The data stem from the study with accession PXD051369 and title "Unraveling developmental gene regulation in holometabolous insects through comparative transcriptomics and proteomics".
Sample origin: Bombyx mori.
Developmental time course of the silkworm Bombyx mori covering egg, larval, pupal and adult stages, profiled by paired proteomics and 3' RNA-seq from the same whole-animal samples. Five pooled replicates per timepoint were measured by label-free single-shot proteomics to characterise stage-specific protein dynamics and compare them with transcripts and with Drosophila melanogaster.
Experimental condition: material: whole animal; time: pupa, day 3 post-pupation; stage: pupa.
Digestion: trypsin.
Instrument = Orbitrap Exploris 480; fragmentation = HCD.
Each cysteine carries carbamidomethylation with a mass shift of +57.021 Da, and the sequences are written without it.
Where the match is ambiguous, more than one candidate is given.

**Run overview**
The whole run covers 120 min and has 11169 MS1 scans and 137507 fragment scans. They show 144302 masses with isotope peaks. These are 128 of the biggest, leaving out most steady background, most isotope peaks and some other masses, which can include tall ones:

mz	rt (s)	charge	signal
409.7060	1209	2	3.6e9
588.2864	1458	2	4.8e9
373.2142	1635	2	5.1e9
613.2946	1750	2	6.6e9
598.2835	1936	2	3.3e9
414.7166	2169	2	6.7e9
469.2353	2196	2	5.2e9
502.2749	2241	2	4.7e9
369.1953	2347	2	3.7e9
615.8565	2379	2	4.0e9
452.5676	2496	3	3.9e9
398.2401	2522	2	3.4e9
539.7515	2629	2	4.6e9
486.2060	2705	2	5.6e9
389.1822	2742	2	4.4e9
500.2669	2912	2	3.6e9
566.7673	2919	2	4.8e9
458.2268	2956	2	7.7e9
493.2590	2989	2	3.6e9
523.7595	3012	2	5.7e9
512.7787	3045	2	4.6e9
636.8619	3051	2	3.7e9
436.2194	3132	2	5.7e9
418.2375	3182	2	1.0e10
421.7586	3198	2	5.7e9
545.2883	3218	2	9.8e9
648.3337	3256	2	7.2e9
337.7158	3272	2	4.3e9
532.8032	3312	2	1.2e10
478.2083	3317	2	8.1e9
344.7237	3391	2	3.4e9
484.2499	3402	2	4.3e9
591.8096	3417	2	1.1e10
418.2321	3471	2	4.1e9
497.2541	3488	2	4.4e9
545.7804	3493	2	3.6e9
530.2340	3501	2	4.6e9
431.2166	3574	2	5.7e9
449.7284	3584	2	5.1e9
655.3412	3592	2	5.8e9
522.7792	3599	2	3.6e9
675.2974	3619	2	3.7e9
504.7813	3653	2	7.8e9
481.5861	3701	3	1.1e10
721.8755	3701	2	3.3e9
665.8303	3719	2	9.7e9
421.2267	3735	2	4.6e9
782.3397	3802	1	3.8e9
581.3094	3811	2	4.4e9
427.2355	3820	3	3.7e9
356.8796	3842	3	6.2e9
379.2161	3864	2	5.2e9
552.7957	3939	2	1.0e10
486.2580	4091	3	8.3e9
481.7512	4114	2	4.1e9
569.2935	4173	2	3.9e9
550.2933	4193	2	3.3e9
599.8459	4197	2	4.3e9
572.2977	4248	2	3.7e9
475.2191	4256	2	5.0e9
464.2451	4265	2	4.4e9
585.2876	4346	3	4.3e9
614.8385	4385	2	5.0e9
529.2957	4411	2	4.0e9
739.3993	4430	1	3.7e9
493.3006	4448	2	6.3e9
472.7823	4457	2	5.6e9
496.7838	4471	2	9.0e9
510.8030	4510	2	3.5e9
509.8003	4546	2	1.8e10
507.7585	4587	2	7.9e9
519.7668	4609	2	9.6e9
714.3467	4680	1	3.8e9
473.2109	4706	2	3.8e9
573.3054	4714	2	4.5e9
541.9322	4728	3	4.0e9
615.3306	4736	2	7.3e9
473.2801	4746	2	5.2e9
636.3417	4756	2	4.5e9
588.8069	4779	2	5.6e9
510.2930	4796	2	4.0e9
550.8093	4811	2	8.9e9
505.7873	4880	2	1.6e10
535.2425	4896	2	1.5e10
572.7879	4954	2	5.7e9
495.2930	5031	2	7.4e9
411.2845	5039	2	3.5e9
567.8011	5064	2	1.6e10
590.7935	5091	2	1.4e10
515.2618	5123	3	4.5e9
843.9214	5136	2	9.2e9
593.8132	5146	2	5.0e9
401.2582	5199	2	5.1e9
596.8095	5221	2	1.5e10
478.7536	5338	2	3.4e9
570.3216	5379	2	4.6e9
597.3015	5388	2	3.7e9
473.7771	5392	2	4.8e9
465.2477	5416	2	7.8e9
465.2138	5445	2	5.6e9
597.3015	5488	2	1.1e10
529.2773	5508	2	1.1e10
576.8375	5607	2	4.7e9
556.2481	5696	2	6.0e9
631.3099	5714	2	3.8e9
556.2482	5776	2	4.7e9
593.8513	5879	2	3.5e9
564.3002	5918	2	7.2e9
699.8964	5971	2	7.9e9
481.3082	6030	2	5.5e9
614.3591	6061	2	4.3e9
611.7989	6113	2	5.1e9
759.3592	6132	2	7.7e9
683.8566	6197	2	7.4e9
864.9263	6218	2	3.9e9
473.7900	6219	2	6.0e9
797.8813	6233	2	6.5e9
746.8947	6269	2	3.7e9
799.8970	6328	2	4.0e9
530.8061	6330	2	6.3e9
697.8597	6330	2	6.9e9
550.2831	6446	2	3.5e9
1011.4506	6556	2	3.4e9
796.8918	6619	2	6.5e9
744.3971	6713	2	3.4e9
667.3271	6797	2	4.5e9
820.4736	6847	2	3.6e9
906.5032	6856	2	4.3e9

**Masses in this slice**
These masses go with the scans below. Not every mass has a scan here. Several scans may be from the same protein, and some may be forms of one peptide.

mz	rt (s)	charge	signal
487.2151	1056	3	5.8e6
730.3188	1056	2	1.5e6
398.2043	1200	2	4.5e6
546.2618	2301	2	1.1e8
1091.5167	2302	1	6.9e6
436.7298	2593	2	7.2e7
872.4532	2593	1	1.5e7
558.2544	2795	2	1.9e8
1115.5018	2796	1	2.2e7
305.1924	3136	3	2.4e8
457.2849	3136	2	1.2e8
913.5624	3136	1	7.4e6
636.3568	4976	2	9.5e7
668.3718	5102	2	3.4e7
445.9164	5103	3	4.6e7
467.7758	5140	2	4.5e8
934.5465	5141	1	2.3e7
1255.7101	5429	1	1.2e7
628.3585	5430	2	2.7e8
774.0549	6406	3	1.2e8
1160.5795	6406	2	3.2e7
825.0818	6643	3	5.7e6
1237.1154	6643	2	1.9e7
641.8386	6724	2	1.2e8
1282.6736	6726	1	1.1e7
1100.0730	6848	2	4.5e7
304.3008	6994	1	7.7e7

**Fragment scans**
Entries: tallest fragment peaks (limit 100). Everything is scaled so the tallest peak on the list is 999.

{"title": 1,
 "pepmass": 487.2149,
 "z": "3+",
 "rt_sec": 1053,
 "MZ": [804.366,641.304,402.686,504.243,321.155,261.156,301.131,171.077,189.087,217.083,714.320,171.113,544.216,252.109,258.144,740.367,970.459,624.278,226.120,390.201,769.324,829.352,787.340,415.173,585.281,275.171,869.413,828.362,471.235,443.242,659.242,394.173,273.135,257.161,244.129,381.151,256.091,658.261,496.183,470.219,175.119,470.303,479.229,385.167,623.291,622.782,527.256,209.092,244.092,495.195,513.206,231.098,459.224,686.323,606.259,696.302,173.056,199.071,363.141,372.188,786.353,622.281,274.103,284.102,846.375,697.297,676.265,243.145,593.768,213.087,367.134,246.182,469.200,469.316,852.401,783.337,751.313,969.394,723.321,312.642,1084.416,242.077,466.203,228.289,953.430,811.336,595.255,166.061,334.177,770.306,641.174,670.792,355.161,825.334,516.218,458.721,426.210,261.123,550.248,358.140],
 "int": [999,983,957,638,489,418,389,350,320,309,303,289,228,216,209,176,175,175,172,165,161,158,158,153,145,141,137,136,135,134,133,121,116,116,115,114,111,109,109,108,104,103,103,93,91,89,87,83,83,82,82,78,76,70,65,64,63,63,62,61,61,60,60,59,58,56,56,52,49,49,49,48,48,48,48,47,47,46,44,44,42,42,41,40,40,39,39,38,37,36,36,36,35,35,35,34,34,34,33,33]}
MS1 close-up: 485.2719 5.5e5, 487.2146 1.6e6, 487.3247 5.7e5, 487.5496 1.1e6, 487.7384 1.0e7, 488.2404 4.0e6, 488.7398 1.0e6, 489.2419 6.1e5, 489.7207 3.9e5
Fragment matches:
m/z 275.171: y2 +QK
m/z 390.201: y3 +D
m/z 527.256: y4 +H
m/z 641.304: y5 +N
m/z 321.155: y5(2+)
m/z 740.367: y6 +V
m/z 869.413: y7 +E
m/z 970.459: y8 +T
m/z 550.248: y9(2+) +E
m/z 593.768: y10(2+) +S
m/z 622.281: y11(2+) +G
m/z 217.083: b2 +TD
m/z 274.103: b3 +G
m/z 257.161: y2-H2O
m/z 258.144: y2-NH3
m/z 372.188: y3-H2O
m/z 623.291: y5-H2O
m/z 624.278: y5-NH3
m/z 312.642: y5-NH3(2+)
m/z 426.210: y7-H2O(2+)
m/z 953.430: y8-NH3
m/z 670.792: y12-H2O(2+)
m/z 199.071: b2-H2O
m/z 256.091: b3-H2O
m/z 189.087: a2
m/z 367.134: internal NHD
m/z 381.151: internal HDQ
m/z 466.203: internal VNHD
m/z 495.195: internal NHDQ
m/z 622.782: y11(2+) iso1
Match: TDGSETEVNHDQK
Chance of being right: 0.99
From: Prolyl endopeptidase (A0A8R2LWT0)
Probable co-eluting peptide: GIYHNENK [z=2] - b2 171.113, y2 261.156, b3 334.177, b4 471.235, y4 504.243, b5 585.281, b6 714.320, y6 804.366, b7 828.362

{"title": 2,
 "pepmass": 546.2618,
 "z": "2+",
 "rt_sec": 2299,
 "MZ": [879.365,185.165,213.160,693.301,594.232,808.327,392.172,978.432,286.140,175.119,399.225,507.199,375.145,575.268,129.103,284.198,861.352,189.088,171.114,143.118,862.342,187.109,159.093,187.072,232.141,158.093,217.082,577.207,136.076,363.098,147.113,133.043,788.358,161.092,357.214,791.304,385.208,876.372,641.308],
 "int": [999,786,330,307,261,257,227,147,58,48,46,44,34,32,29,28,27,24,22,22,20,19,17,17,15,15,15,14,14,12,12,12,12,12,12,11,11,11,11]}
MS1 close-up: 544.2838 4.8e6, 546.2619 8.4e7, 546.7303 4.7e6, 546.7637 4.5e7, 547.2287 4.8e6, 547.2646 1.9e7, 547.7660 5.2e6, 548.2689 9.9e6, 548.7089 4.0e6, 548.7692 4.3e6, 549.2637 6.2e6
Fragment matches:
m/z 175.119: y1 +R
m/z 232.141: y2 +G
m/z 392.172: y3 +C
m/z 507.199: y4 +D
m/z 594.232: y5 +S
m/z 693.301: y6 +V
m/z 808.327: y7 +D
m/z 879.365: y8 +A
m/z 978.432: y9 +V
m/z 213.160: b2 +IV
m/z 284.198: b3 +A
m/z 399.225: b4 +D
m/z 158.093: y1-NH3
m/z 375.145: y3-NH3
m/z 577.207: y5-NH3
m/z 791.304: y7-NH3
m/z 861.352: y8-H2O
m/z 862.342: y8-NH3
m/z 185.165: a2
m/z 143.118: internal VA-CO
m/z 171.114: internal VA
m/z 187.072: internal AD
m/z 187.109: internal VS
m/z 286.140: internal VAD
m/z 363.098: internal SDC
m/z 385.208: internal VADV
m/z 133.043: immonium C(cam)
Match: IVADVSDCGR
Chance of being right: 0.99
From: Prolyl endopeptidase (A0A8R2LWT0)

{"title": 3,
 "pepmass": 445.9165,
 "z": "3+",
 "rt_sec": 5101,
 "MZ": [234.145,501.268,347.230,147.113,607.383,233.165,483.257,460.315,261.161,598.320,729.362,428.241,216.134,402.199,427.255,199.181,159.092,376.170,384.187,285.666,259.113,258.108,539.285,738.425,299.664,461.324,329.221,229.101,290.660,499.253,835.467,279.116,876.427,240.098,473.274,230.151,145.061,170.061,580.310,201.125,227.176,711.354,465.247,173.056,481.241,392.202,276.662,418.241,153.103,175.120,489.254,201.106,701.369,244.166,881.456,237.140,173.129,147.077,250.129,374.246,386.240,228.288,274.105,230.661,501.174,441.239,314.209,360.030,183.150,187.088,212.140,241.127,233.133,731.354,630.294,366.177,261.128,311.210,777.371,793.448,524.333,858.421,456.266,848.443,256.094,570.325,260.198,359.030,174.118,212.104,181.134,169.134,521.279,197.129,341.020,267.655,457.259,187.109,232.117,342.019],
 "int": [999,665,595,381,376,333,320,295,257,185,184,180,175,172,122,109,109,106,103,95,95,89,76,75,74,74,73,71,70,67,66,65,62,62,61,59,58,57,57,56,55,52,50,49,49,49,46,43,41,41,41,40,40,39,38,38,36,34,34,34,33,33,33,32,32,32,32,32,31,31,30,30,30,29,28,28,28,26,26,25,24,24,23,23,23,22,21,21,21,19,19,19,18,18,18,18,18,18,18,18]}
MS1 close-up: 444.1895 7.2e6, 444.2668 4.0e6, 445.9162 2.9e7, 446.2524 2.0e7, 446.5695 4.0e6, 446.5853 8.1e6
Fragment matches:
m/z 147.113: y1 +K
m/z 234.145: y2 +S
m/z 347.230: y3 +I
m/z 174.118: y3(2+)
m/z 460.315: y4 +I
m/z 230.661: y4(2+)
m/z 607.383: y5 +F
m/z 738.425: y6 +M
m/z 418.241: y7(2+) +P
m/z 173.056: b2 +DG
m/z 274.105: b3 +T
m/z 402.199: b4 +K
m/z 501.268: b5 +V
m/z 598.320: b6 +P
m/z 299.664: b6(2+)
m/z 729.362: b7 +M
m/z 876.427: b8 +F
m/z 216.134: y2-H2O
m/z 329.221: y3-H2O
m/z 256.094: b3-H2O
m/z 384.187: b4-H2O
m/z 483.257: b5-H2O
m/z 580.310: b6-H2O
m/z 290.660: b6-H2O(2+)
m/z 711.354: b7-H2O
m/z 858.421: b8-H2O
m/z 145.061: a2
m/z 473.274: a5
m/z 570.325: a6
m/z 701.369: a7
m/z 169.134: internal VP-CO
m/z 173.129: internal IS-CO
m/z 197.129: internal VP
m/z 199.181: internal II-CO
m/z 201.106: internal PM-CO
m/z 201.125: internal IS
m/z 212.140: internal TK-H2O
m/z 227.176: internal II
m/z 229.101: internal PM
m/z 230.151: internal TK
m/z 233.165: internal FI-CO
m/z 261.161: internal FI
m/z 279.116: internal MF
m/z 314.209: internal IIS
m/z 374.246: internal FII
m/z 376.170: internal PMF
m/z 386.240: internal GTKV
m/z 392.202: internal MFI
m/z 456.266: internal KVPM
m/z 489.254: internal PMFI
Match: DGTKVPMFIISK
Chance of being right: 0.99
From: Prolyl endopeptidase (A0A8R2LWT0)

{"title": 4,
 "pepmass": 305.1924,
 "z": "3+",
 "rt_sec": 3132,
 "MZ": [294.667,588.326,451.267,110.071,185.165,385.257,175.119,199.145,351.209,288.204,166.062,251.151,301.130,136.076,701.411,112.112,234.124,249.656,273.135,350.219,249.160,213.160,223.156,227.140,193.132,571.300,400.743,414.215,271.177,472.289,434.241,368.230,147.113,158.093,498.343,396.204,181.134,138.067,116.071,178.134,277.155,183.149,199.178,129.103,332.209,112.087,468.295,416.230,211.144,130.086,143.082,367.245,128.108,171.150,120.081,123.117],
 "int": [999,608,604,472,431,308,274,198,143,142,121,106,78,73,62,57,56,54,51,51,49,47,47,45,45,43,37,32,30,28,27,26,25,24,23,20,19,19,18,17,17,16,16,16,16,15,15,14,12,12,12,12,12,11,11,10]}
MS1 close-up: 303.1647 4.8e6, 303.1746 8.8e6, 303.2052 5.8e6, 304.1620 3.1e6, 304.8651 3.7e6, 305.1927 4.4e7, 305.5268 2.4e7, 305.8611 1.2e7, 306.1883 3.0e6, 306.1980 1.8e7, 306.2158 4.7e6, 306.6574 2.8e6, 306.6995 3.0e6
Fragment matches:
m/z 175.119: y1 +R
m/z 288.204: y2 +I
m/z 451.267: y3 +Y
m/z 588.326: y4 +H
m/z 294.667: y4(2+)
m/z 701.411: y5 +I
m/z 351.209: y5(2+)
m/z 400.743: y6(2+) +V
m/z 213.160: b2 +LV
m/z 158.093: y1-NH3
m/z 271.177: y2-NH3
m/z 434.241: y3-NH3
m/z 571.300: y4-NH3
m/z 185.165: a2
m/z 223.156: internal IH-CO
m/z 249.160: internal YI-CO
m/z 251.151: internal IH
m/z 273.135: internal HY-CO
m/z 277.155: internal YI
m/z 301.130: internal HY
m/z 350.219: internal VIH
m/z 414.215: internal IHY
m/z 110.071: immonium H
m/z 112.087: immonium R-NH3
m/z 136.076: immonium Y
Match: LVIHYIR
Chance of being right: 0.99
From: Prolyl endopeptidase (A0A8R2LWT0)

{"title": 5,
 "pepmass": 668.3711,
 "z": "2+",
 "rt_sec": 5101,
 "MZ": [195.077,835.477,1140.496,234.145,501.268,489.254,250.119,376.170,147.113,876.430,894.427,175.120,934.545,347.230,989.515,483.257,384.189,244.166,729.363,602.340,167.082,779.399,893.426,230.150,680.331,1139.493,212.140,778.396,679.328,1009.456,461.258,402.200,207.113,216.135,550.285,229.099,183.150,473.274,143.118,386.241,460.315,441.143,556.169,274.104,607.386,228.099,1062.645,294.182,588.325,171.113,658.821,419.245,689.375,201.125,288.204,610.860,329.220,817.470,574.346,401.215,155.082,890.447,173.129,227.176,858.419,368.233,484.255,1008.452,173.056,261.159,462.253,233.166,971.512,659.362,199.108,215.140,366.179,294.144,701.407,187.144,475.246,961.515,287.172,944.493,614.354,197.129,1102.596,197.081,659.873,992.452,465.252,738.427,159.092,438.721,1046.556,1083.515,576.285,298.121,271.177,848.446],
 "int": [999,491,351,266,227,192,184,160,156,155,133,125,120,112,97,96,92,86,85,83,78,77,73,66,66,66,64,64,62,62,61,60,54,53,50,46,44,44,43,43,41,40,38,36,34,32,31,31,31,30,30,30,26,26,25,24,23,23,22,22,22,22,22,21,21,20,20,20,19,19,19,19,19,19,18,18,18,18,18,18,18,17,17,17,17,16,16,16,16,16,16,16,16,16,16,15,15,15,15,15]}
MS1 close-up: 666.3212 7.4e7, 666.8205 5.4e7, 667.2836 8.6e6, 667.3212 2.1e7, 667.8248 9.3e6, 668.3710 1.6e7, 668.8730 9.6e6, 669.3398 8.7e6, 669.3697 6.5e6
The same neutral mass as scan 3, at another charge and at about the same time. The peaks in common include scan 3's b7, b8, y1, y2, y3, y4, y5 and y6.
Fragment matches:
m/z 147.113: y1 +K
m/z 234.145: y2 +S
m/z 347.230: y3 +I
m/z 460.315: y4 +I
m/z 607.386: y5 +F
m/z 738.427: y6 +M
m/z 835.477: y7 +P
m/z 934.545: y8 +V
m/z 1062.645: y9 +K
m/z 610.860: y11(2+) +GT
m/z 173.056: b2 +DG
m/z 274.104: b3 +T
m/z 402.200: b4 +K
m/z 501.268: b5 +V
m/z 729.363: b7 +PM
m/z 876.430: b8 +F
m/z 438.721: b8(2+)
m/z 989.515: b9 +I
m/z 1102.596: b10 +I
m/z 216.135: y2-H2O
m/z 329.220: y3-H2O
m/z 817.470: y7-H2O
m/z 602.340: y11-NH3(2+)
m/z 384.189: b4-H2O
m/z 483.257: b5-H2O
m/z 858.419: b8-H2O
m/z 971.512: b9-H2O
m/z 473.274: a5
m/z 961.515: a9
m/z 659.362: precursor-H2O(2+)
m/z 287.172: internal GTK
m/z 376.170: internal PMF
m/z 386.241: internal GTKV
m/z 489.254: internal PMFI
m/z 689.375: internal PMFIIS
Match: DGTKVPMFIISK
Chance of being right: 0.99
From: Prolyl endopeptidase (A0A8R2LWT0)

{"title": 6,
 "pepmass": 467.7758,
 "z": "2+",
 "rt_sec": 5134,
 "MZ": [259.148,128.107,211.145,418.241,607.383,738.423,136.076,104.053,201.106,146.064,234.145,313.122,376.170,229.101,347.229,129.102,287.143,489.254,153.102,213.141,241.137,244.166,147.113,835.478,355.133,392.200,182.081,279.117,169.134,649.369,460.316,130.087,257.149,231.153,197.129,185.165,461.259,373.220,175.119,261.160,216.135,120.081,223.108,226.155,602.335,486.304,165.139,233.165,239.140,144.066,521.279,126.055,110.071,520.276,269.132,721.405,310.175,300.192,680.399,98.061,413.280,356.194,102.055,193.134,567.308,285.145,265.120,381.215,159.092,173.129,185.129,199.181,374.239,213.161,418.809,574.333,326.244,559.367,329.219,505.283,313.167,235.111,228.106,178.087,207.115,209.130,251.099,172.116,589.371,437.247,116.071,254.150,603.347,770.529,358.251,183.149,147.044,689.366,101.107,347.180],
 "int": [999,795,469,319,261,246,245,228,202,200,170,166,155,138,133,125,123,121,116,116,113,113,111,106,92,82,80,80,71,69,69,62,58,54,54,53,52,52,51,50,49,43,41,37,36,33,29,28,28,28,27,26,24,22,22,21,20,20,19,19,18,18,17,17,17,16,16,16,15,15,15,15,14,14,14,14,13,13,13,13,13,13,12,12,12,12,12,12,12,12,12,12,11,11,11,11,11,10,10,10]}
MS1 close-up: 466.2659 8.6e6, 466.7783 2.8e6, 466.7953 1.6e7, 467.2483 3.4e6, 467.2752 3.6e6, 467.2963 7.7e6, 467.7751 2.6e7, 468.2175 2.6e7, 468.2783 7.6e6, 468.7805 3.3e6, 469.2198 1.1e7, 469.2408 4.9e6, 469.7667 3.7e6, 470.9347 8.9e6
Compared with scan 5, the neutral mass is about 401.19 Da lighter. Shared peaks include scan 5's y1, y2, y3, y4, y5, y6 and y7.
Fragment matches:
m/z 147.113: y1 +K
m/z 234.145: y2 +S
m/z 347.229: y3 +I
m/z 460.316: y4 +I
m/z 607.383: y5 +F
m/z 738.423: y6 +M
m/z 835.478: y7 +P
m/z 418.241: y7(2+)
m/z 197.129: b2 +VP
m/z 129.102: y1-H2O
m/z 130.087: y1-NH3
m/z 216.135: y2-H2O
m/z 329.219: y3-H2O
m/z 589.371: y5-H2O
m/z 169.134: a2
m/z 376.170: internal PMF
m/z 392.200: internal MFI
m/z 489.254: internal PMFI
m/z 505.283: internal MFII
m/z 602.335: internal PMFII
m/z 689.366: internal PMFIIS
m/z 101.107: immonium K
m/z 104.053: immonium M
m/z 120.081: immonium F
Match: VPMFIISK
Chance of being right: 0.99
From: Prolyl endopeptidase (A0A8R2LWT0)

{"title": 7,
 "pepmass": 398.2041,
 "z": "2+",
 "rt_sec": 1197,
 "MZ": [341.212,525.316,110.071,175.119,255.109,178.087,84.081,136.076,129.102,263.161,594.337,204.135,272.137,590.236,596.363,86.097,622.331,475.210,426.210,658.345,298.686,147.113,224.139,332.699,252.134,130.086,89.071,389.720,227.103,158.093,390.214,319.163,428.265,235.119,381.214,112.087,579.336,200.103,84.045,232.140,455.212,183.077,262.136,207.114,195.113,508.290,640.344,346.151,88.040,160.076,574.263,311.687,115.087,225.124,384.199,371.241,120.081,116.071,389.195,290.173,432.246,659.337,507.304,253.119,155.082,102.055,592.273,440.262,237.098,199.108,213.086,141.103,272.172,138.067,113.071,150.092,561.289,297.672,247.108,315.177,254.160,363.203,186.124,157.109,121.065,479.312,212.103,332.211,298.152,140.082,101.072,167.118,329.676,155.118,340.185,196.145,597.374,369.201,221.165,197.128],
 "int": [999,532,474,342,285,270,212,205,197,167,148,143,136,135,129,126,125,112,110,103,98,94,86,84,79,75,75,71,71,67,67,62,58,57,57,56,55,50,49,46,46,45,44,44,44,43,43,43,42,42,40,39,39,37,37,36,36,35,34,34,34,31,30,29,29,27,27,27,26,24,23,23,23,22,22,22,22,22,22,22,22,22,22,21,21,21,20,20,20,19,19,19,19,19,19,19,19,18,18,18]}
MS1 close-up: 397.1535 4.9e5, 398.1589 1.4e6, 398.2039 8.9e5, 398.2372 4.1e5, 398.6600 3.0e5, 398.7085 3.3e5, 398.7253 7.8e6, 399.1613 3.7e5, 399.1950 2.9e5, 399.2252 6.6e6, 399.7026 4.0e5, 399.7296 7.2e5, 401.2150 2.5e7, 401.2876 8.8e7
Fragment matches:
m/z 147.113: y1 +K
m/z 204.135: y2 +G
m/z 319.163: y3 +N[Deamidated]
m/z 432.246: y4 +I
m/z 561.289: y5 +E
m/z 658.345: y6 +P
m/z 329.676: y6(2+)
m/z 235.119: b2 +HP
m/z 592.273: b5 +EIN[Deamidated]
m/z 129.102: y1-H2O
m/z 130.086: y1-NH3
m/z 186.124: y2-H2O
m/z 346.151: b3-H2O
m/z 574.263: b5-H2O
m/z 389.195: precursor-H2O(2+)
m/z 84.045: immonium E-H2O
m/z 84.081: immonium K-NH3
m/z 86.097: immonium L/I
m/z 102.055: immonium E
m/z 110.071: immonium H
Match: HPEIN[Deamidated]GK
Chance of being right: 0.90
From: Prolyl endopeptidase (A0A8R2LWT0)

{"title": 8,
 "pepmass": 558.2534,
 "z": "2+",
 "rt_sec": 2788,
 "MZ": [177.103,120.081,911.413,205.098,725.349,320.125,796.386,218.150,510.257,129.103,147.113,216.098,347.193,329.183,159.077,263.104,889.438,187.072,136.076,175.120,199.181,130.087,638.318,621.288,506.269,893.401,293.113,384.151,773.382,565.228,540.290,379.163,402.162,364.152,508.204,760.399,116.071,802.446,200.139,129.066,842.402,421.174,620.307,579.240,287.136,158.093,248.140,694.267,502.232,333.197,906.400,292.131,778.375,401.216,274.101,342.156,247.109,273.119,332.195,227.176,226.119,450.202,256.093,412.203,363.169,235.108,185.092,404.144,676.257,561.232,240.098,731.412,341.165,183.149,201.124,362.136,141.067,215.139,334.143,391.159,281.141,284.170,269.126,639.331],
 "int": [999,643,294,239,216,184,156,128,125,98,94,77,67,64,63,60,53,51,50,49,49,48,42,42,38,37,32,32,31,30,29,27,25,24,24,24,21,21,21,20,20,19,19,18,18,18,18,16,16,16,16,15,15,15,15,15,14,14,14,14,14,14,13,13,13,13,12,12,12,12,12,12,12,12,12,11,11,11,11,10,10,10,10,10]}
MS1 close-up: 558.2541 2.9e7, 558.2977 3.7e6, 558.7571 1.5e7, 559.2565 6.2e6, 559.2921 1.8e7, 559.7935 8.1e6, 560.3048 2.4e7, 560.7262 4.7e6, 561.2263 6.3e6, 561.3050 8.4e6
Fragment matches:
m/z 147.113: y1 +K
m/z 218.150: y2 +A
m/z 347.193: y3 +E
m/z 510.257: y4 +Y
m/z 638.318: y5 +Q
m/z 725.349: y6 +S
m/z 796.386: y7 +A
m/z 911.413: y8 +D
m/z 205.098: b2 +GF
m/z 320.125: b3 +D
m/z 391.159: b4 +A
m/z 129.103: y1-H2O
m/z 130.087: y1-NH3
m/z 200.139: y2-H2O
m/z 201.124: y2-NH3
m/z 329.183: y3-H2O
m/z 620.307: y5-H2O
m/z 621.288: y5-NH3
m/z 778.375: y7-H2O
m/z 893.401: y8-H2O
m/z 177.103: a2
m/z 292.131: a3
m/z 363.169: a4
m/z 141.067: internal AS-H2O
m/z 159.077: internal AS
m/z 187.072: internal DA
m/z 216.098: internal SQ
m/z 235.108: internal FD-CO
m/z 263.104: internal FD
m/z 269.126: internal ASQ-H2O
m/z 287.136: internal ASQ
m/z 293.113: internal YE
m/z 334.143: internal FDA
m/z 364.152: internal YEA
m/z 379.163: internal SQY
m/z 402.162: internal DASQ
m/z 421.174: internal QYE
m/z 450.202: internal ASQY
m/z 508.204: internal SQYE
m/z 120.081: immonium F
m/z 136.076: immonium Y
Match: GFDASQYEAK
Chance of being right: 0.99
From: Prolyl endopeptidase (A0A8R2LWT0)

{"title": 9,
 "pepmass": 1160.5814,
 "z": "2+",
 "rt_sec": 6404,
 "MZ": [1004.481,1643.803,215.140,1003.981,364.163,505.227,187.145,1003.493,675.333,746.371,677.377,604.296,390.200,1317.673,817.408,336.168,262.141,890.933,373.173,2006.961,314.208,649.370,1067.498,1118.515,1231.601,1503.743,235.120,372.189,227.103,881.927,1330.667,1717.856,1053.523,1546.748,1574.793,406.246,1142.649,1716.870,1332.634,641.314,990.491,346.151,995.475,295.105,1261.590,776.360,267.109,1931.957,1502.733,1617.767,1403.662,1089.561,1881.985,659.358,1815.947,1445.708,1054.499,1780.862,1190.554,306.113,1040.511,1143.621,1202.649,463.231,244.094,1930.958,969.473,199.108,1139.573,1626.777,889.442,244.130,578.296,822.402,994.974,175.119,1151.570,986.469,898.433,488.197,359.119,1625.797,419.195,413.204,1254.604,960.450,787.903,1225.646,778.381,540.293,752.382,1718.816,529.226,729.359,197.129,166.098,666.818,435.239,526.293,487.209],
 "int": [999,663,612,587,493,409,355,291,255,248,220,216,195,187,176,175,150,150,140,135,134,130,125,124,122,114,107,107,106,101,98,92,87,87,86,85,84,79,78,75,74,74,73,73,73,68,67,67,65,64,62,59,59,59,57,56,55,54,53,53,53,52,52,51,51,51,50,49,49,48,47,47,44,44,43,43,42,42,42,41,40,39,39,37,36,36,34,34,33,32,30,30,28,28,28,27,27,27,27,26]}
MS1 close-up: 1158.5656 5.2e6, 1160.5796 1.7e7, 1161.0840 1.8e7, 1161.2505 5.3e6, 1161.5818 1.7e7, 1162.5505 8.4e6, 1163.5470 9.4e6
Fragment matches:
m/z 262.141: y2 +DK
m/z 390.200: y3 +Q
m/z 505.227: y4 +D
m/z 604.296: y5 +V
m/z 675.333: y6 +A
m/z 746.371: y7 +A
m/z 817.408: y8 +A
m/z 1003.493: y9 +W
m/z 1118.515: y10 +D
m/z 1231.601: y11 +L
m/z 1330.667: y12 +V
m/z 1445.708: y13 +D
m/z 1546.748: y14 +T
m/z 1643.803: y15 +P
m/z 822.402: y15(2+)
m/z 1780.862: y16 +H
m/z 890.933: y16(2+)
m/z 2006.961: y18 +PE
m/z 1003.981: y18(2+)
m/z 1053.523: y19(2+) +V
m/z 215.140: b2 +TL
m/z 314.208: b3 +V
m/z 990.491: b9
m/z 1089.561: b10 +V
m/z 1202.649: b11 +L
m/z 1317.673: b12 +D
m/z 1503.743: b13 +W
m/z 752.382: b13(2+)
m/z 1574.793: b14 +A
m/z 787.903: b14(2+)
m/z 1716.870: b16 +AA
m/z 1815.947: b17 +V
m/z 1930.958: b18 +D
m/z 244.130: y2-H2O
m/z 372.189: y3-H2O
m/z 373.173: y3-NH3
m/z 488.197: y4-NH3
m/z 986.469: y9-NH3
m/z 1625.797: y15-H2O
m/z 1626.777: y15-NH3
m/z 881.927: y16-H2O(2+)
m/z 994.974: y18-H2O(2+)
m/z 995.475: y18-NH3(2+)
m/z 197.129: b2-H2O
m/z 659.358: b6-H2O
m/z 187.145: a2
m/z 1151.570: precursor-H2O(2+)
m/z 199.108: internal PT
m/z 227.103: internal PE
m/z 235.120: internal HP
m/z 244.094: internal DQ
m/z 267.109: internal EH
m/z 336.168: internal HPT
m/z 346.151: internal PEH-H2O
m/z 359.119: internal DQD
m/z 364.163: internal PEH
m/z 413.204: internal PTDV
m/z 463.231: internal VPEH
m/z 526.293: internal PTDVL
m/z 641.314: internal PTDVLD
m/z 1004.481: y18(2+) iso1
m/z 1931.957: b18 iso1
Match: TLVPEHPTDVLDWAAAVDQDK
Chance of being right: 0.99
From: Prolyl endopeptidase (A0A8R2LWT0)

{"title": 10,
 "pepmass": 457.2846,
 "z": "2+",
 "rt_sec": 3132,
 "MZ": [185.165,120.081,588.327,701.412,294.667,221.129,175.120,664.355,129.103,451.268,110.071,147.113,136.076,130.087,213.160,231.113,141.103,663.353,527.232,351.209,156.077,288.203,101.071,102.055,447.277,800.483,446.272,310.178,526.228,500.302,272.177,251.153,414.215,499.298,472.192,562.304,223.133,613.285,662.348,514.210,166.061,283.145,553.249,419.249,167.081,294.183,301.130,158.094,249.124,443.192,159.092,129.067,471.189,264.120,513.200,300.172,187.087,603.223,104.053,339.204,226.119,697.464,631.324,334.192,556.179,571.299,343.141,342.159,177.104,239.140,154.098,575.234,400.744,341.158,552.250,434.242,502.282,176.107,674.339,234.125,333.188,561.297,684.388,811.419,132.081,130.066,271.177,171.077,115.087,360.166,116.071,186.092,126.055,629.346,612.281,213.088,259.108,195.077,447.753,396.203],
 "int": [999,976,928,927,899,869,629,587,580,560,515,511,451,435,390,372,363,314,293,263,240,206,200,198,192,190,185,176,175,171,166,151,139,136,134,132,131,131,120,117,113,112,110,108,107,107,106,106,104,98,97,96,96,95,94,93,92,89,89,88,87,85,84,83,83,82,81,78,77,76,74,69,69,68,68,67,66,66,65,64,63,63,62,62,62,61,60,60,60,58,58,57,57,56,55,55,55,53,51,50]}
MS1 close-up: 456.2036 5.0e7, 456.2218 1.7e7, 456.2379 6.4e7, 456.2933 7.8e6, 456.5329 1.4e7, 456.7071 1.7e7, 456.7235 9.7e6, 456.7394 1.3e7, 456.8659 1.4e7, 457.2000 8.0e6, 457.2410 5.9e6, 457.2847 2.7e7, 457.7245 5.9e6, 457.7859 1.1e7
The same neutral mass as scan 4, at another charge and at about the same time. The peaks in common include scan 4's y1, y2, y3, y4, y4(2+), y5, y5(2+) and y6(2+).
Fragment matches:
m/z 175.120: y1 +R
m/z 288.203: y2 +I
m/z 451.268: y3 +Y
m/z 588.327: y4 +H
m/z 294.667: y4(2+)
m/z 701.412: y5 +I
m/z 351.209: y5(2+)
m/z 800.483: y6 +V
m/z 400.744: y6(2+)
m/z 213.160: b2 +LV
m/z 158.094: y1-NH3
m/z 271.177: y2-NH3
m/z 434.242: y3-NH3
m/z 571.299: y4-NH3
m/z 684.388: y5-NH3
m/z 185.165: a2
m/z 414.215: internal IHY
m/z 110.071: immonium H
m/z 136.076: immonium Y
Match: LVIHYIR
Chance of being right: 0.99
From: Prolyl endopeptidase (A0A8R2LWT0)

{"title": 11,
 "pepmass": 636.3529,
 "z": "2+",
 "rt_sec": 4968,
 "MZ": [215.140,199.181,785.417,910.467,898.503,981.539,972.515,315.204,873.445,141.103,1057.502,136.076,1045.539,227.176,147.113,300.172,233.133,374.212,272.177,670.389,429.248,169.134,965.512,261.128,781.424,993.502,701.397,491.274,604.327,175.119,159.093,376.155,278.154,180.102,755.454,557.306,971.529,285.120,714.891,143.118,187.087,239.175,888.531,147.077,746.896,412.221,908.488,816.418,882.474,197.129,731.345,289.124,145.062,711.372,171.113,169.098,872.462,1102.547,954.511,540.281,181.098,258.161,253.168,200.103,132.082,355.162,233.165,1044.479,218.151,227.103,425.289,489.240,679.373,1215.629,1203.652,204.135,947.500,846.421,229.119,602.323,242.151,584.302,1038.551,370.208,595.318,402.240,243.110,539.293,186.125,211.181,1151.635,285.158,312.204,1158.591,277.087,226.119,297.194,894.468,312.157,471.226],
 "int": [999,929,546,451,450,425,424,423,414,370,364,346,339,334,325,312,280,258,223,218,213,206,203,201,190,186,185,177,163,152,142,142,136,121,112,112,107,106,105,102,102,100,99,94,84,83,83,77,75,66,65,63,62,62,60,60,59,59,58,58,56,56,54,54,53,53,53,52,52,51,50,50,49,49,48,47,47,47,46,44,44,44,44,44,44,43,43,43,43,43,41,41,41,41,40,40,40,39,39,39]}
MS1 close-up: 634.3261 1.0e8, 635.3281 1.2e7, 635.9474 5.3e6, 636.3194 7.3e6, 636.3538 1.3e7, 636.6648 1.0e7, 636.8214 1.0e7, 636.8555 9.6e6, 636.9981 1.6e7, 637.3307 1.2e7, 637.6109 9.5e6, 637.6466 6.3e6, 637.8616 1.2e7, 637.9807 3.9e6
Fragment matches:
m/z 147.113: y1 +K
m/z 218.151: y2 +A
m/z 315.204: y3 +P
m/z 429.248: y4 +N
m/z 557.306: y5 +Q
m/z 670.389: y6 +L
m/z 785.417: y7 +D
m/z 898.503: y8 +I
m/z 1045.539: y9 +M[Oxidation]
m/z 227.176: b2 +LI
m/z 374.212: b3 +M[Oxidation]
m/z 602.323: b5 +ID
m/z 297.194: y3-H2O
m/z 412.221: y4-NH3
m/z 540.281: y5-NH3
m/z 981.539: y9-CH4SO
m/z 199.181: a2
m/z 376.155: internal M[Oxidation]ID
m/z 489.240: internal IM[Oxidation]ID
Match: LIM[Oxidation]IDLQNPAK
Chance of being right: 0.99
From: Prolyl endopeptidase (A0A8R2LWT0)

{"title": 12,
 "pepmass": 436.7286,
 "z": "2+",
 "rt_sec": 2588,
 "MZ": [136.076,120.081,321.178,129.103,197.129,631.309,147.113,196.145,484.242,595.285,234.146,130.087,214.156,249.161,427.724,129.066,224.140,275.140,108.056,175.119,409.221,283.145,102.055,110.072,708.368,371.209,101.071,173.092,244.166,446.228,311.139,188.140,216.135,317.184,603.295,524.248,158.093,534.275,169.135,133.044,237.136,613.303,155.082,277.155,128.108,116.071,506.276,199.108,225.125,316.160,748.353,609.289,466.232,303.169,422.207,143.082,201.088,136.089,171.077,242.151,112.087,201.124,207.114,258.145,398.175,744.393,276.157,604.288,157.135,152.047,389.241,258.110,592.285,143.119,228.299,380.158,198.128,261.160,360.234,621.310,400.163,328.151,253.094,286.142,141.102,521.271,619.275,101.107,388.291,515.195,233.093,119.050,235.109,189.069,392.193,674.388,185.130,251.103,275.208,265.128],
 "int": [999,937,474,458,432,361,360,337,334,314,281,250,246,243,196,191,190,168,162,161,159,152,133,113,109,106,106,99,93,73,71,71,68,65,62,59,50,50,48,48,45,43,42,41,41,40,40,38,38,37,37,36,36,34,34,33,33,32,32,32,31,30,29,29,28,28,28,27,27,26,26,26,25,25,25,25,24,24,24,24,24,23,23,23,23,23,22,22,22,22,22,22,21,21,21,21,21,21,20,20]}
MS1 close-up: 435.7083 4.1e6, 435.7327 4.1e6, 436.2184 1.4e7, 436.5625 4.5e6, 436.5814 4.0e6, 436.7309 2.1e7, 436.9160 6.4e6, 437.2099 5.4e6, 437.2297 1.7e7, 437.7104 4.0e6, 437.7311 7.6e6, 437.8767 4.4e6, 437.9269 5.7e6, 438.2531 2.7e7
Fragment matches:
m/z 147.113: y1 +K
m/z 234.146: y2 +S
m/z 321.178: y3 +S
m/z 484.242: y4 +Y
m/z 631.309: y5 +F
m/z 316.160: y5(2+)
m/z 744.393: y6 +I
m/z 242.151: b2 +QI
m/z 129.103: y1-H2O
m/z 130.087: y1-NH3
m/z 216.135: y2-H2O
m/z 303.169: y3-H2O
m/z 466.232: y4-H2O
m/z 613.303: y5-H2O
m/z 224.140: b2-H2O
m/z 225.125: b2-NH3
m/z 371.209: b3-H2O
m/z 534.275: b4-H2O
m/z 621.310: b5-H2O
m/z 101.071: a1
m/z 214.156: a2
m/z 427.724: precursor-H2O(2+)
m/z 233.093: internal YS-H2O
m/z 251.103: internal YS
m/z 261.160: internal IF
m/z 283.145: internal FY-CO
m/z 311.139: internal FY
m/z 398.175: internal FYS
m/z 101.107: immonium K
m/z 120.081: immonium F
m/z 136.076: immonium Y
Match: QIFYSSK
Chance of being right: 0.99
From: Prolyl endopeptidase (A0A8R2LWT0)

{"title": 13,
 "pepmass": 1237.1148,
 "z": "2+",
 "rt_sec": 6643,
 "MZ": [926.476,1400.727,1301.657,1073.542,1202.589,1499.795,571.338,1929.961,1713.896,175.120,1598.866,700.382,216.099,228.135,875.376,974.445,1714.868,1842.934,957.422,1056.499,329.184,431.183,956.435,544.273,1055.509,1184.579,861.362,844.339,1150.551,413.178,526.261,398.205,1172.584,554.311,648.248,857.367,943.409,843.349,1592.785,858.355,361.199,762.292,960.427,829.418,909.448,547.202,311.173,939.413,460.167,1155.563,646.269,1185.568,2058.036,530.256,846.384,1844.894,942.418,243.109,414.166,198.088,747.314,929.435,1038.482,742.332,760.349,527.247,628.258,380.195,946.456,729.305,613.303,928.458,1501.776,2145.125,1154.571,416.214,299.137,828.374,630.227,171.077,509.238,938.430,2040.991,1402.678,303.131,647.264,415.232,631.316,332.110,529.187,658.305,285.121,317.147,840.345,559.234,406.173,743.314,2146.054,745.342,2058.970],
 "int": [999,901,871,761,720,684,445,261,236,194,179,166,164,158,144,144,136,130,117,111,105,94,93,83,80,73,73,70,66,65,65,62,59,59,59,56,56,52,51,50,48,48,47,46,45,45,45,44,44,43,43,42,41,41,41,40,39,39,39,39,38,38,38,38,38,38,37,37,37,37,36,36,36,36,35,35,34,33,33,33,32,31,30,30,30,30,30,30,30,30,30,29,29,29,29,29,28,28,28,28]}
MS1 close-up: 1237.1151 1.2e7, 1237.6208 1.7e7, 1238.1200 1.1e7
Fragment matches:
m/z 175.120: y1 +R
m/z 361.199: y2 +W
m/z 571.338: y4 +PL
m/z 700.382: y5 +E
m/z 829.418: y6 +E
m/z 926.476: y7 +P
m/z 1073.542: y8 +F
m/z 1202.589: y9 +E
m/z 1301.657: y10 +V
m/z 1400.727: y11 +V
m/z 1499.795: y12 +V
m/z 1598.866: y13 +V
m/z 1713.896: y14 +D
m/z 1842.934: y15 +E
m/z 1929.961: y16 +S
m/z 2058.036: y17 +Q
m/z 228.135: b2 +IN
m/z 329.184: b3 +T
m/z 416.214: b4 +S
m/z 544.273: b5 +Q
m/z 760.349: b7 +SE
m/z 875.376: b8 +D
m/z 974.445: b9 +V
m/z 1172.584: b11 +VV
m/z 554.311: y4-NH3
m/z 909.448: y7-NH3
m/z 1184.579: y9-H2O
m/z 1185.568: y9-NH3
m/z 2040.991: y17-NH3
m/z 311.173: b3-H2O
m/z 398.205: b4-H2O
m/z 526.261: b5-H2O
m/z 527.247: b5-NH3
m/z 857.367: b8-H2O
m/z 858.355: b8-NH3
m/z 956.435: b9-H2O
m/z 957.422: b9-NH3
m/z 1055.509: b10-H2O
m/z 1154.571: b11-H2O
m/z 1155.563: b11-NH3
m/z 946.456: a9
m/z 198.088: internal NT-H2O
m/z 216.099: internal NT
m/z 285.121: internal NTS-H2O
m/z 299.137: internal TSQ-H2O
m/z 303.131: internal NTS
m/z 317.147: internal TSQ
m/z 332.110: internal SED
m/z 460.167: internal QSED
Match: INTSQSEDVVVVEFPEEPLWR
Chance of being right: 0.99
From: Prolyl endopeptidase (A0A8R2LWT0)

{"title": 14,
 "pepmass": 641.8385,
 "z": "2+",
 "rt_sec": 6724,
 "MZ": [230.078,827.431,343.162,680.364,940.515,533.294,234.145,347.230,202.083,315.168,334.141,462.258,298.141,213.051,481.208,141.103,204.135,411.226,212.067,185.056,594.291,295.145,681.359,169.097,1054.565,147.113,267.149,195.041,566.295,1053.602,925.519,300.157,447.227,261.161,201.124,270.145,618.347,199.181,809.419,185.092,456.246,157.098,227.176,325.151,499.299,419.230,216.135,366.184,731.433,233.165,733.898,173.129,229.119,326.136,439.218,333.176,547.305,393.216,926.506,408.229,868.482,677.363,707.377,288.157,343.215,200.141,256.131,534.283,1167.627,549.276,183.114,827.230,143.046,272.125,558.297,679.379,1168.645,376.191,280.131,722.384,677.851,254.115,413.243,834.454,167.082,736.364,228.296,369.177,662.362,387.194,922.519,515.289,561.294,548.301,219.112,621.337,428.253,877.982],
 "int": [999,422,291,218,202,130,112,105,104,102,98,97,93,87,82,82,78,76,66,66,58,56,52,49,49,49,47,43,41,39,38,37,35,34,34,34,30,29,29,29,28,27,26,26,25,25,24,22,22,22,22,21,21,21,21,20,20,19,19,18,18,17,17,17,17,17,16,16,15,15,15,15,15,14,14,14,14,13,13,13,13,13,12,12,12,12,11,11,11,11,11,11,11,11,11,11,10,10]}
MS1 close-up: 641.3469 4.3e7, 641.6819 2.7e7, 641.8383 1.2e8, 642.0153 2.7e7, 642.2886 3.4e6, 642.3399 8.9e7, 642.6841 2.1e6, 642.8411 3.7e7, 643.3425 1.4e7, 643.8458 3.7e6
Fragment matches:
m/z 147.113: y1 +K
m/z 234.145: y2 +S
m/z 347.230: y3 +L
m/z 462.258: y4 +D
m/z 533.294: y5 +A
m/z 267.149: y5(2+)
m/z 680.364: y6 +F
m/z 827.431: y7 +F
m/z 940.515: y8 +L
m/z 1053.602: y9 +L
m/z 230.078: b2 +DN
m/z 343.162: b3 +L
m/z 456.246: b4 +L
m/z 216.135: y2-H2O
m/z 515.289: y5-H2O
m/z 809.419: y7-H2O
m/z 212.067: b2-H2O
m/z 213.051: b2-NH3
m/z 325.151: b3-H2O
m/z 326.136: b3-NH3
m/z 439.218: b4-NH3
m/z 202.083: a2
m/z 315.168: a3
m/z 428.253: a4
m/z 173.129: internal LS-CO
m/z 183.114: internal LS-H2O
m/z 199.181: internal LL-CO
m/z 201.124: internal LS
m/z 219.112: internal FA
m/z 227.176: internal LL
m/z 229.119: internal DL
m/z 233.165: internal LF-CO
m/z 261.161: internal LF
m/z 295.145: internal FF
m/z 300.157: internal ADL
m/z 334.141: internal FAD
m/z 366.184: internal FFA
m/z 408.229: internal LFF
m/z 447.227: internal FADL
m/z 481.208: internal FFAD
Match: DNLLFFADLSK
Chance of being right: 0.99
From: Prolyl endopeptidase (A0A8R2LWT0)
Probable co-eluting peptide: APSSLLDALEGHLATLEGK [z=3] - b2 169.097, y2 204.135, b3 256.131, y3 333.176, y6 618.347, y7 731.433, b9 868.482

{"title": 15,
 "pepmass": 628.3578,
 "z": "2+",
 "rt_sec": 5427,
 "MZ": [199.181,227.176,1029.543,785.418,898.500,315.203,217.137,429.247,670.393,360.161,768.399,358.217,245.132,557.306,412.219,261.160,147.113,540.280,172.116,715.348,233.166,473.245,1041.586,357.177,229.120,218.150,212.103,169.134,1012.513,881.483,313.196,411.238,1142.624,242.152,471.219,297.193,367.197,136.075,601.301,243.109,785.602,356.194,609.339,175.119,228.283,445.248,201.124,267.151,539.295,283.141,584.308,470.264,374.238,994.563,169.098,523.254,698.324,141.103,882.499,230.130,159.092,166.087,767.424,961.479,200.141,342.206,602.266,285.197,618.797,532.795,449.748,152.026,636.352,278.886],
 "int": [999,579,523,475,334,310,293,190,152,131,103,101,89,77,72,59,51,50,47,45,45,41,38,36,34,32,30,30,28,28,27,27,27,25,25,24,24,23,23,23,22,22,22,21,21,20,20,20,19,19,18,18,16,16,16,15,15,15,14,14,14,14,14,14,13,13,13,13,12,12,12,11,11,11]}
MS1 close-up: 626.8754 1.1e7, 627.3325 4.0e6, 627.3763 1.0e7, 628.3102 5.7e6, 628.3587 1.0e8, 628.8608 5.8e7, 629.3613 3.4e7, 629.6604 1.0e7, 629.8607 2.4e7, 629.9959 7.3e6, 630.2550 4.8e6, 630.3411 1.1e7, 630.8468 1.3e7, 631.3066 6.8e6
Relative to scan 11, the neutral mass is about 15.99 Da lighter. Recurring here: scan 11's y1, y2, y3, y4, y5, y6, y7 and y8. Shifted by that mass: scan 11's b3 to 358.217, y9 to 1029.543.
Fragment matches:
m/z 147.113: y1 +K
m/z 218.150: y2 +A
m/z 315.203: y3 +P
m/z 429.247: y4 +N
m/z 557.306: y5 +Q
m/z 670.393: y6 +L
m/z 785.418: y7 +D
m/z 898.500: y8 +I
m/z 1029.543: y9 +M
m/z 1142.624: y10 +I
m/z 227.176: b2 +LI
m/z 358.217: b3 +M
m/z 200.141: y2-H2O
m/z 201.124: y2-NH3
m/z 297.193: y3-H2O
m/z 411.238: y4-H2O
m/z 412.219: y4-NH3
m/z 540.280: y5-NH3
m/z 881.483: y8-NH3
m/z 1012.513: y9-NH3
m/z 199.181: a2
m/z 141.103: internal PA-CO
m/z 169.098: internal PA
m/z 212.103: internal NP
m/z 217.137: internal IM-CO
m/z 229.120: internal ID
m/z 242.152: internal LQ
m/z 243.109: internal QN
m/z 245.132: internal IM
m/z 283.141: internal NPA
m/z 342.206: internal IDL
m/z 356.194: internal LQN
m/z 357.177: internal DLQ
m/z 360.161: internal MID
m/z 470.264: internal IDLQ
m/z 471.219: internal DLQN
m/z 473.245: internal IMID
Match: LIMIDLQNPAK
Chance of being right: 0.99
From: Prolyl endopeptidase (A0A8R2LWT0)

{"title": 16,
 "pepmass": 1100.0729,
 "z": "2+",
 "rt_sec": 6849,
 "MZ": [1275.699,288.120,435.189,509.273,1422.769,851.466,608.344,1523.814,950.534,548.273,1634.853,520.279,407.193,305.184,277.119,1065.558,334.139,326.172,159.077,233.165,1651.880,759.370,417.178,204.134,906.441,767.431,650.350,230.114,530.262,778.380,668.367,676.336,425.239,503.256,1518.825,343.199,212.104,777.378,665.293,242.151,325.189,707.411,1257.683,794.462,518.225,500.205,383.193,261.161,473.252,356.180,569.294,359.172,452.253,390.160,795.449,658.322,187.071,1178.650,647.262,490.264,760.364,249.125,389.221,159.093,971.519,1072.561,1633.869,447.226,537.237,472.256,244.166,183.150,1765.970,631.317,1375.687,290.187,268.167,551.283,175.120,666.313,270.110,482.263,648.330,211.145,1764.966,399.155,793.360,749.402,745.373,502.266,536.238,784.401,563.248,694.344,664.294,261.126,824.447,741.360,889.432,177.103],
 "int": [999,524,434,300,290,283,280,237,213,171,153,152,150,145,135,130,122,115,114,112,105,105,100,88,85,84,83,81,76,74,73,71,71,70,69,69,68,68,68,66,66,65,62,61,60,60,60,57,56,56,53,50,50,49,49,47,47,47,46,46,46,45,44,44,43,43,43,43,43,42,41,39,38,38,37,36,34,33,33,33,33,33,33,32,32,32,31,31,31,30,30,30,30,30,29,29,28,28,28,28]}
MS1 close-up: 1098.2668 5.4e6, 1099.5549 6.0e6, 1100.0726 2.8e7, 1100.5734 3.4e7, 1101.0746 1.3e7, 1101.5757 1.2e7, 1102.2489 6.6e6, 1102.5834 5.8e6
Fragment matches:
m/z 204.134: y2 +GK
m/z 305.184: y3 +T
m/z 452.253: y4 +F
m/z 509.273: y5 +G
m/z 608.344: y6 +V
m/z 707.411: y7 +V
m/z 851.466: y9 +GS
m/z 950.534: y10 +V
m/z 1065.558: y11 +D
m/z 1178.650: y12 +L
m/z 1275.699: y13 +P
m/z 1422.769: y14 +F
m/z 1523.814: y15 +T
m/z 1651.880: y16 +Q
m/z 1764.966: y17 +I
m/z 159.077: b2 +TG
m/z 288.120: b3 +E
m/z 435.189: b4 +F
m/z 548.273: b5 +I
m/z 676.336: b6 +Q
m/z 777.378: b7 +T
m/z 1257.683: y13-H2O
m/z 1633.869: y16-H2O
m/z 1634.853: y16-NH3
m/z 270.110: b3-H2O
m/z 417.178: b4-H2O
m/z 530.262: b5-H2O
m/z 658.322: b6-H2O
m/z 759.370: b7-H2O
m/z 906.441: b8-H2O
m/z 407.193: a4
m/z 520.279: a5
m/z 183.150: internal PL-CO
m/z 187.071: internal GE
m/z 211.145: internal PL
m/z 212.104: internal QT-H2O
m/z 230.114: internal QT
m/z 233.165: internal FI-CO
m/z 242.151: internal IQ
m/z 249.125: internal TF
m/z 261.161: internal FI
m/z 277.119: internal EF
m/z 325.189: internal IQT-H2O
m/z 326.172: internal PLD
m/z 334.139: internal GEF
m/z 343.199: internal IQT
m/z 389.221: internal FIQ
m/z 425.239: internal PLDV
m/z 447.226: internal GEFI
m/z 482.263: internal PLDVG
m/z 569.294: internal PLDVGS
m/z 1765.970: y17 iso1
Match: TGEFIQTFPLDVGSVVGFTGK
Chance of being right: 0.99
From: Prolyl endopeptidase (A0A8R2LWT0)

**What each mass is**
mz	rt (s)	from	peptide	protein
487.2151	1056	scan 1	TDGSETEVNHDQK	Prolyl endopeptidase (A0A8R2LWT0)
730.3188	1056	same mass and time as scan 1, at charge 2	TDGSETEVNHDQK	Prolyl endopeptidase (A0A8R2LWT0)
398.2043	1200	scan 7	HPEIN[Deamidated]GK	Prolyl endopeptidase (A0A8R2LWT0)
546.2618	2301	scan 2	IVADVSDCGR	Prolyl endopeptidase (A0A8R2LWT0)
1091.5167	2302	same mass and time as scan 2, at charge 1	IVADVSDCGR	Prolyl endopeptidase (A0A8R2LWT0)
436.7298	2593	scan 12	QIFYSSK	Prolyl endopeptidase (A0A8R2LWT0)
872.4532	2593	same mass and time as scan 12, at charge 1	QIFYSSK	Prolyl endopeptidase (A0A8R2LWT0)
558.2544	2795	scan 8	GFDASQYEAK	Prolyl endopeptidase (A0A8R2LWT0)
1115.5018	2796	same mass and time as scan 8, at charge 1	GFDASQYEAK	Prolyl endopeptidase (A0A8R2LWT0)
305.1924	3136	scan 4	LVIHYIR	Prolyl endopeptidase (A0A8R2LWT0)
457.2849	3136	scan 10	LVIHYIR	Prolyl endopeptidase (A0A8R2LWT0)
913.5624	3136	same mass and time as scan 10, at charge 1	LVIHYIR	Prolyl endopeptidase (A0A8R2LWT0)
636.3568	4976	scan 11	LIM[Oxidation]IDLQNPAK	Prolyl endopeptidase (A0A8R2LWT0)
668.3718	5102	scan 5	DGTKVPMFIISK	Prolyl endopeptidase (A0A8R2LWT0)
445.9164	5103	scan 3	DGTKVPMFIISK	Prolyl endopeptidase (A0A8R2LWT0)
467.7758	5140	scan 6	VPMFIISK	Prolyl endopeptidase (A0A8R2LWT0)
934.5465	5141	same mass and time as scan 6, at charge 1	VPMFIISK	Prolyl endopeptidase (A0A8R2LWT0)
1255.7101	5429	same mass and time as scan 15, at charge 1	LIMIDLQNPAK	Prolyl endopeptidase (A0A8R2LWT0)
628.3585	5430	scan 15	LIMIDLQNPAK	Prolyl endopeptidase (A0A8R2LWT0)
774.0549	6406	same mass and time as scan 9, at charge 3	TLVPEHPTDVLDWAAAVDQDK	Prolyl endopeptidase (A0A8R2LWT0)
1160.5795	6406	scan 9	TLVPEHPTDVLDWAAAVDQDK	Prolyl endopeptidase (A0A8R2LWT0)
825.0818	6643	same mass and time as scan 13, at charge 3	INTSQSEDVVVVEFPEEPLWR	Prolyl endopeptidase (A0A8R2LWT0)
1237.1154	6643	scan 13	INTSQSEDVVVVEFPEEPLWR	Prolyl endopeptidase (A0A8R2LWT0)
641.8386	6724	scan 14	DNLLFFADLSK	Prolyl endopeptidase (A0A8R2LWT0)
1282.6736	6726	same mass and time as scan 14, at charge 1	DNLLFFADLSK	Prolyl endopeptidase (A0A8R2LWT0)
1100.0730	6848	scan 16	TGEFIQTFPLDVGSVVGFTGK	Prolyl endopeptidase (A0A8R2LWT0)
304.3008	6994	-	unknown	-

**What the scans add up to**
- Scans 1, 2, 3, 4, 5, 6, 7, 8, 9, 10, 11, 12, 13, 14, 15 and 16: 13 peptides of Prolyl endopeptidase (A0A8R2LWT0). These scans cover residues 255-267, 273-303, 315-332, 369-379, 384-411, 424-444 and 485-513 of its 766 residues.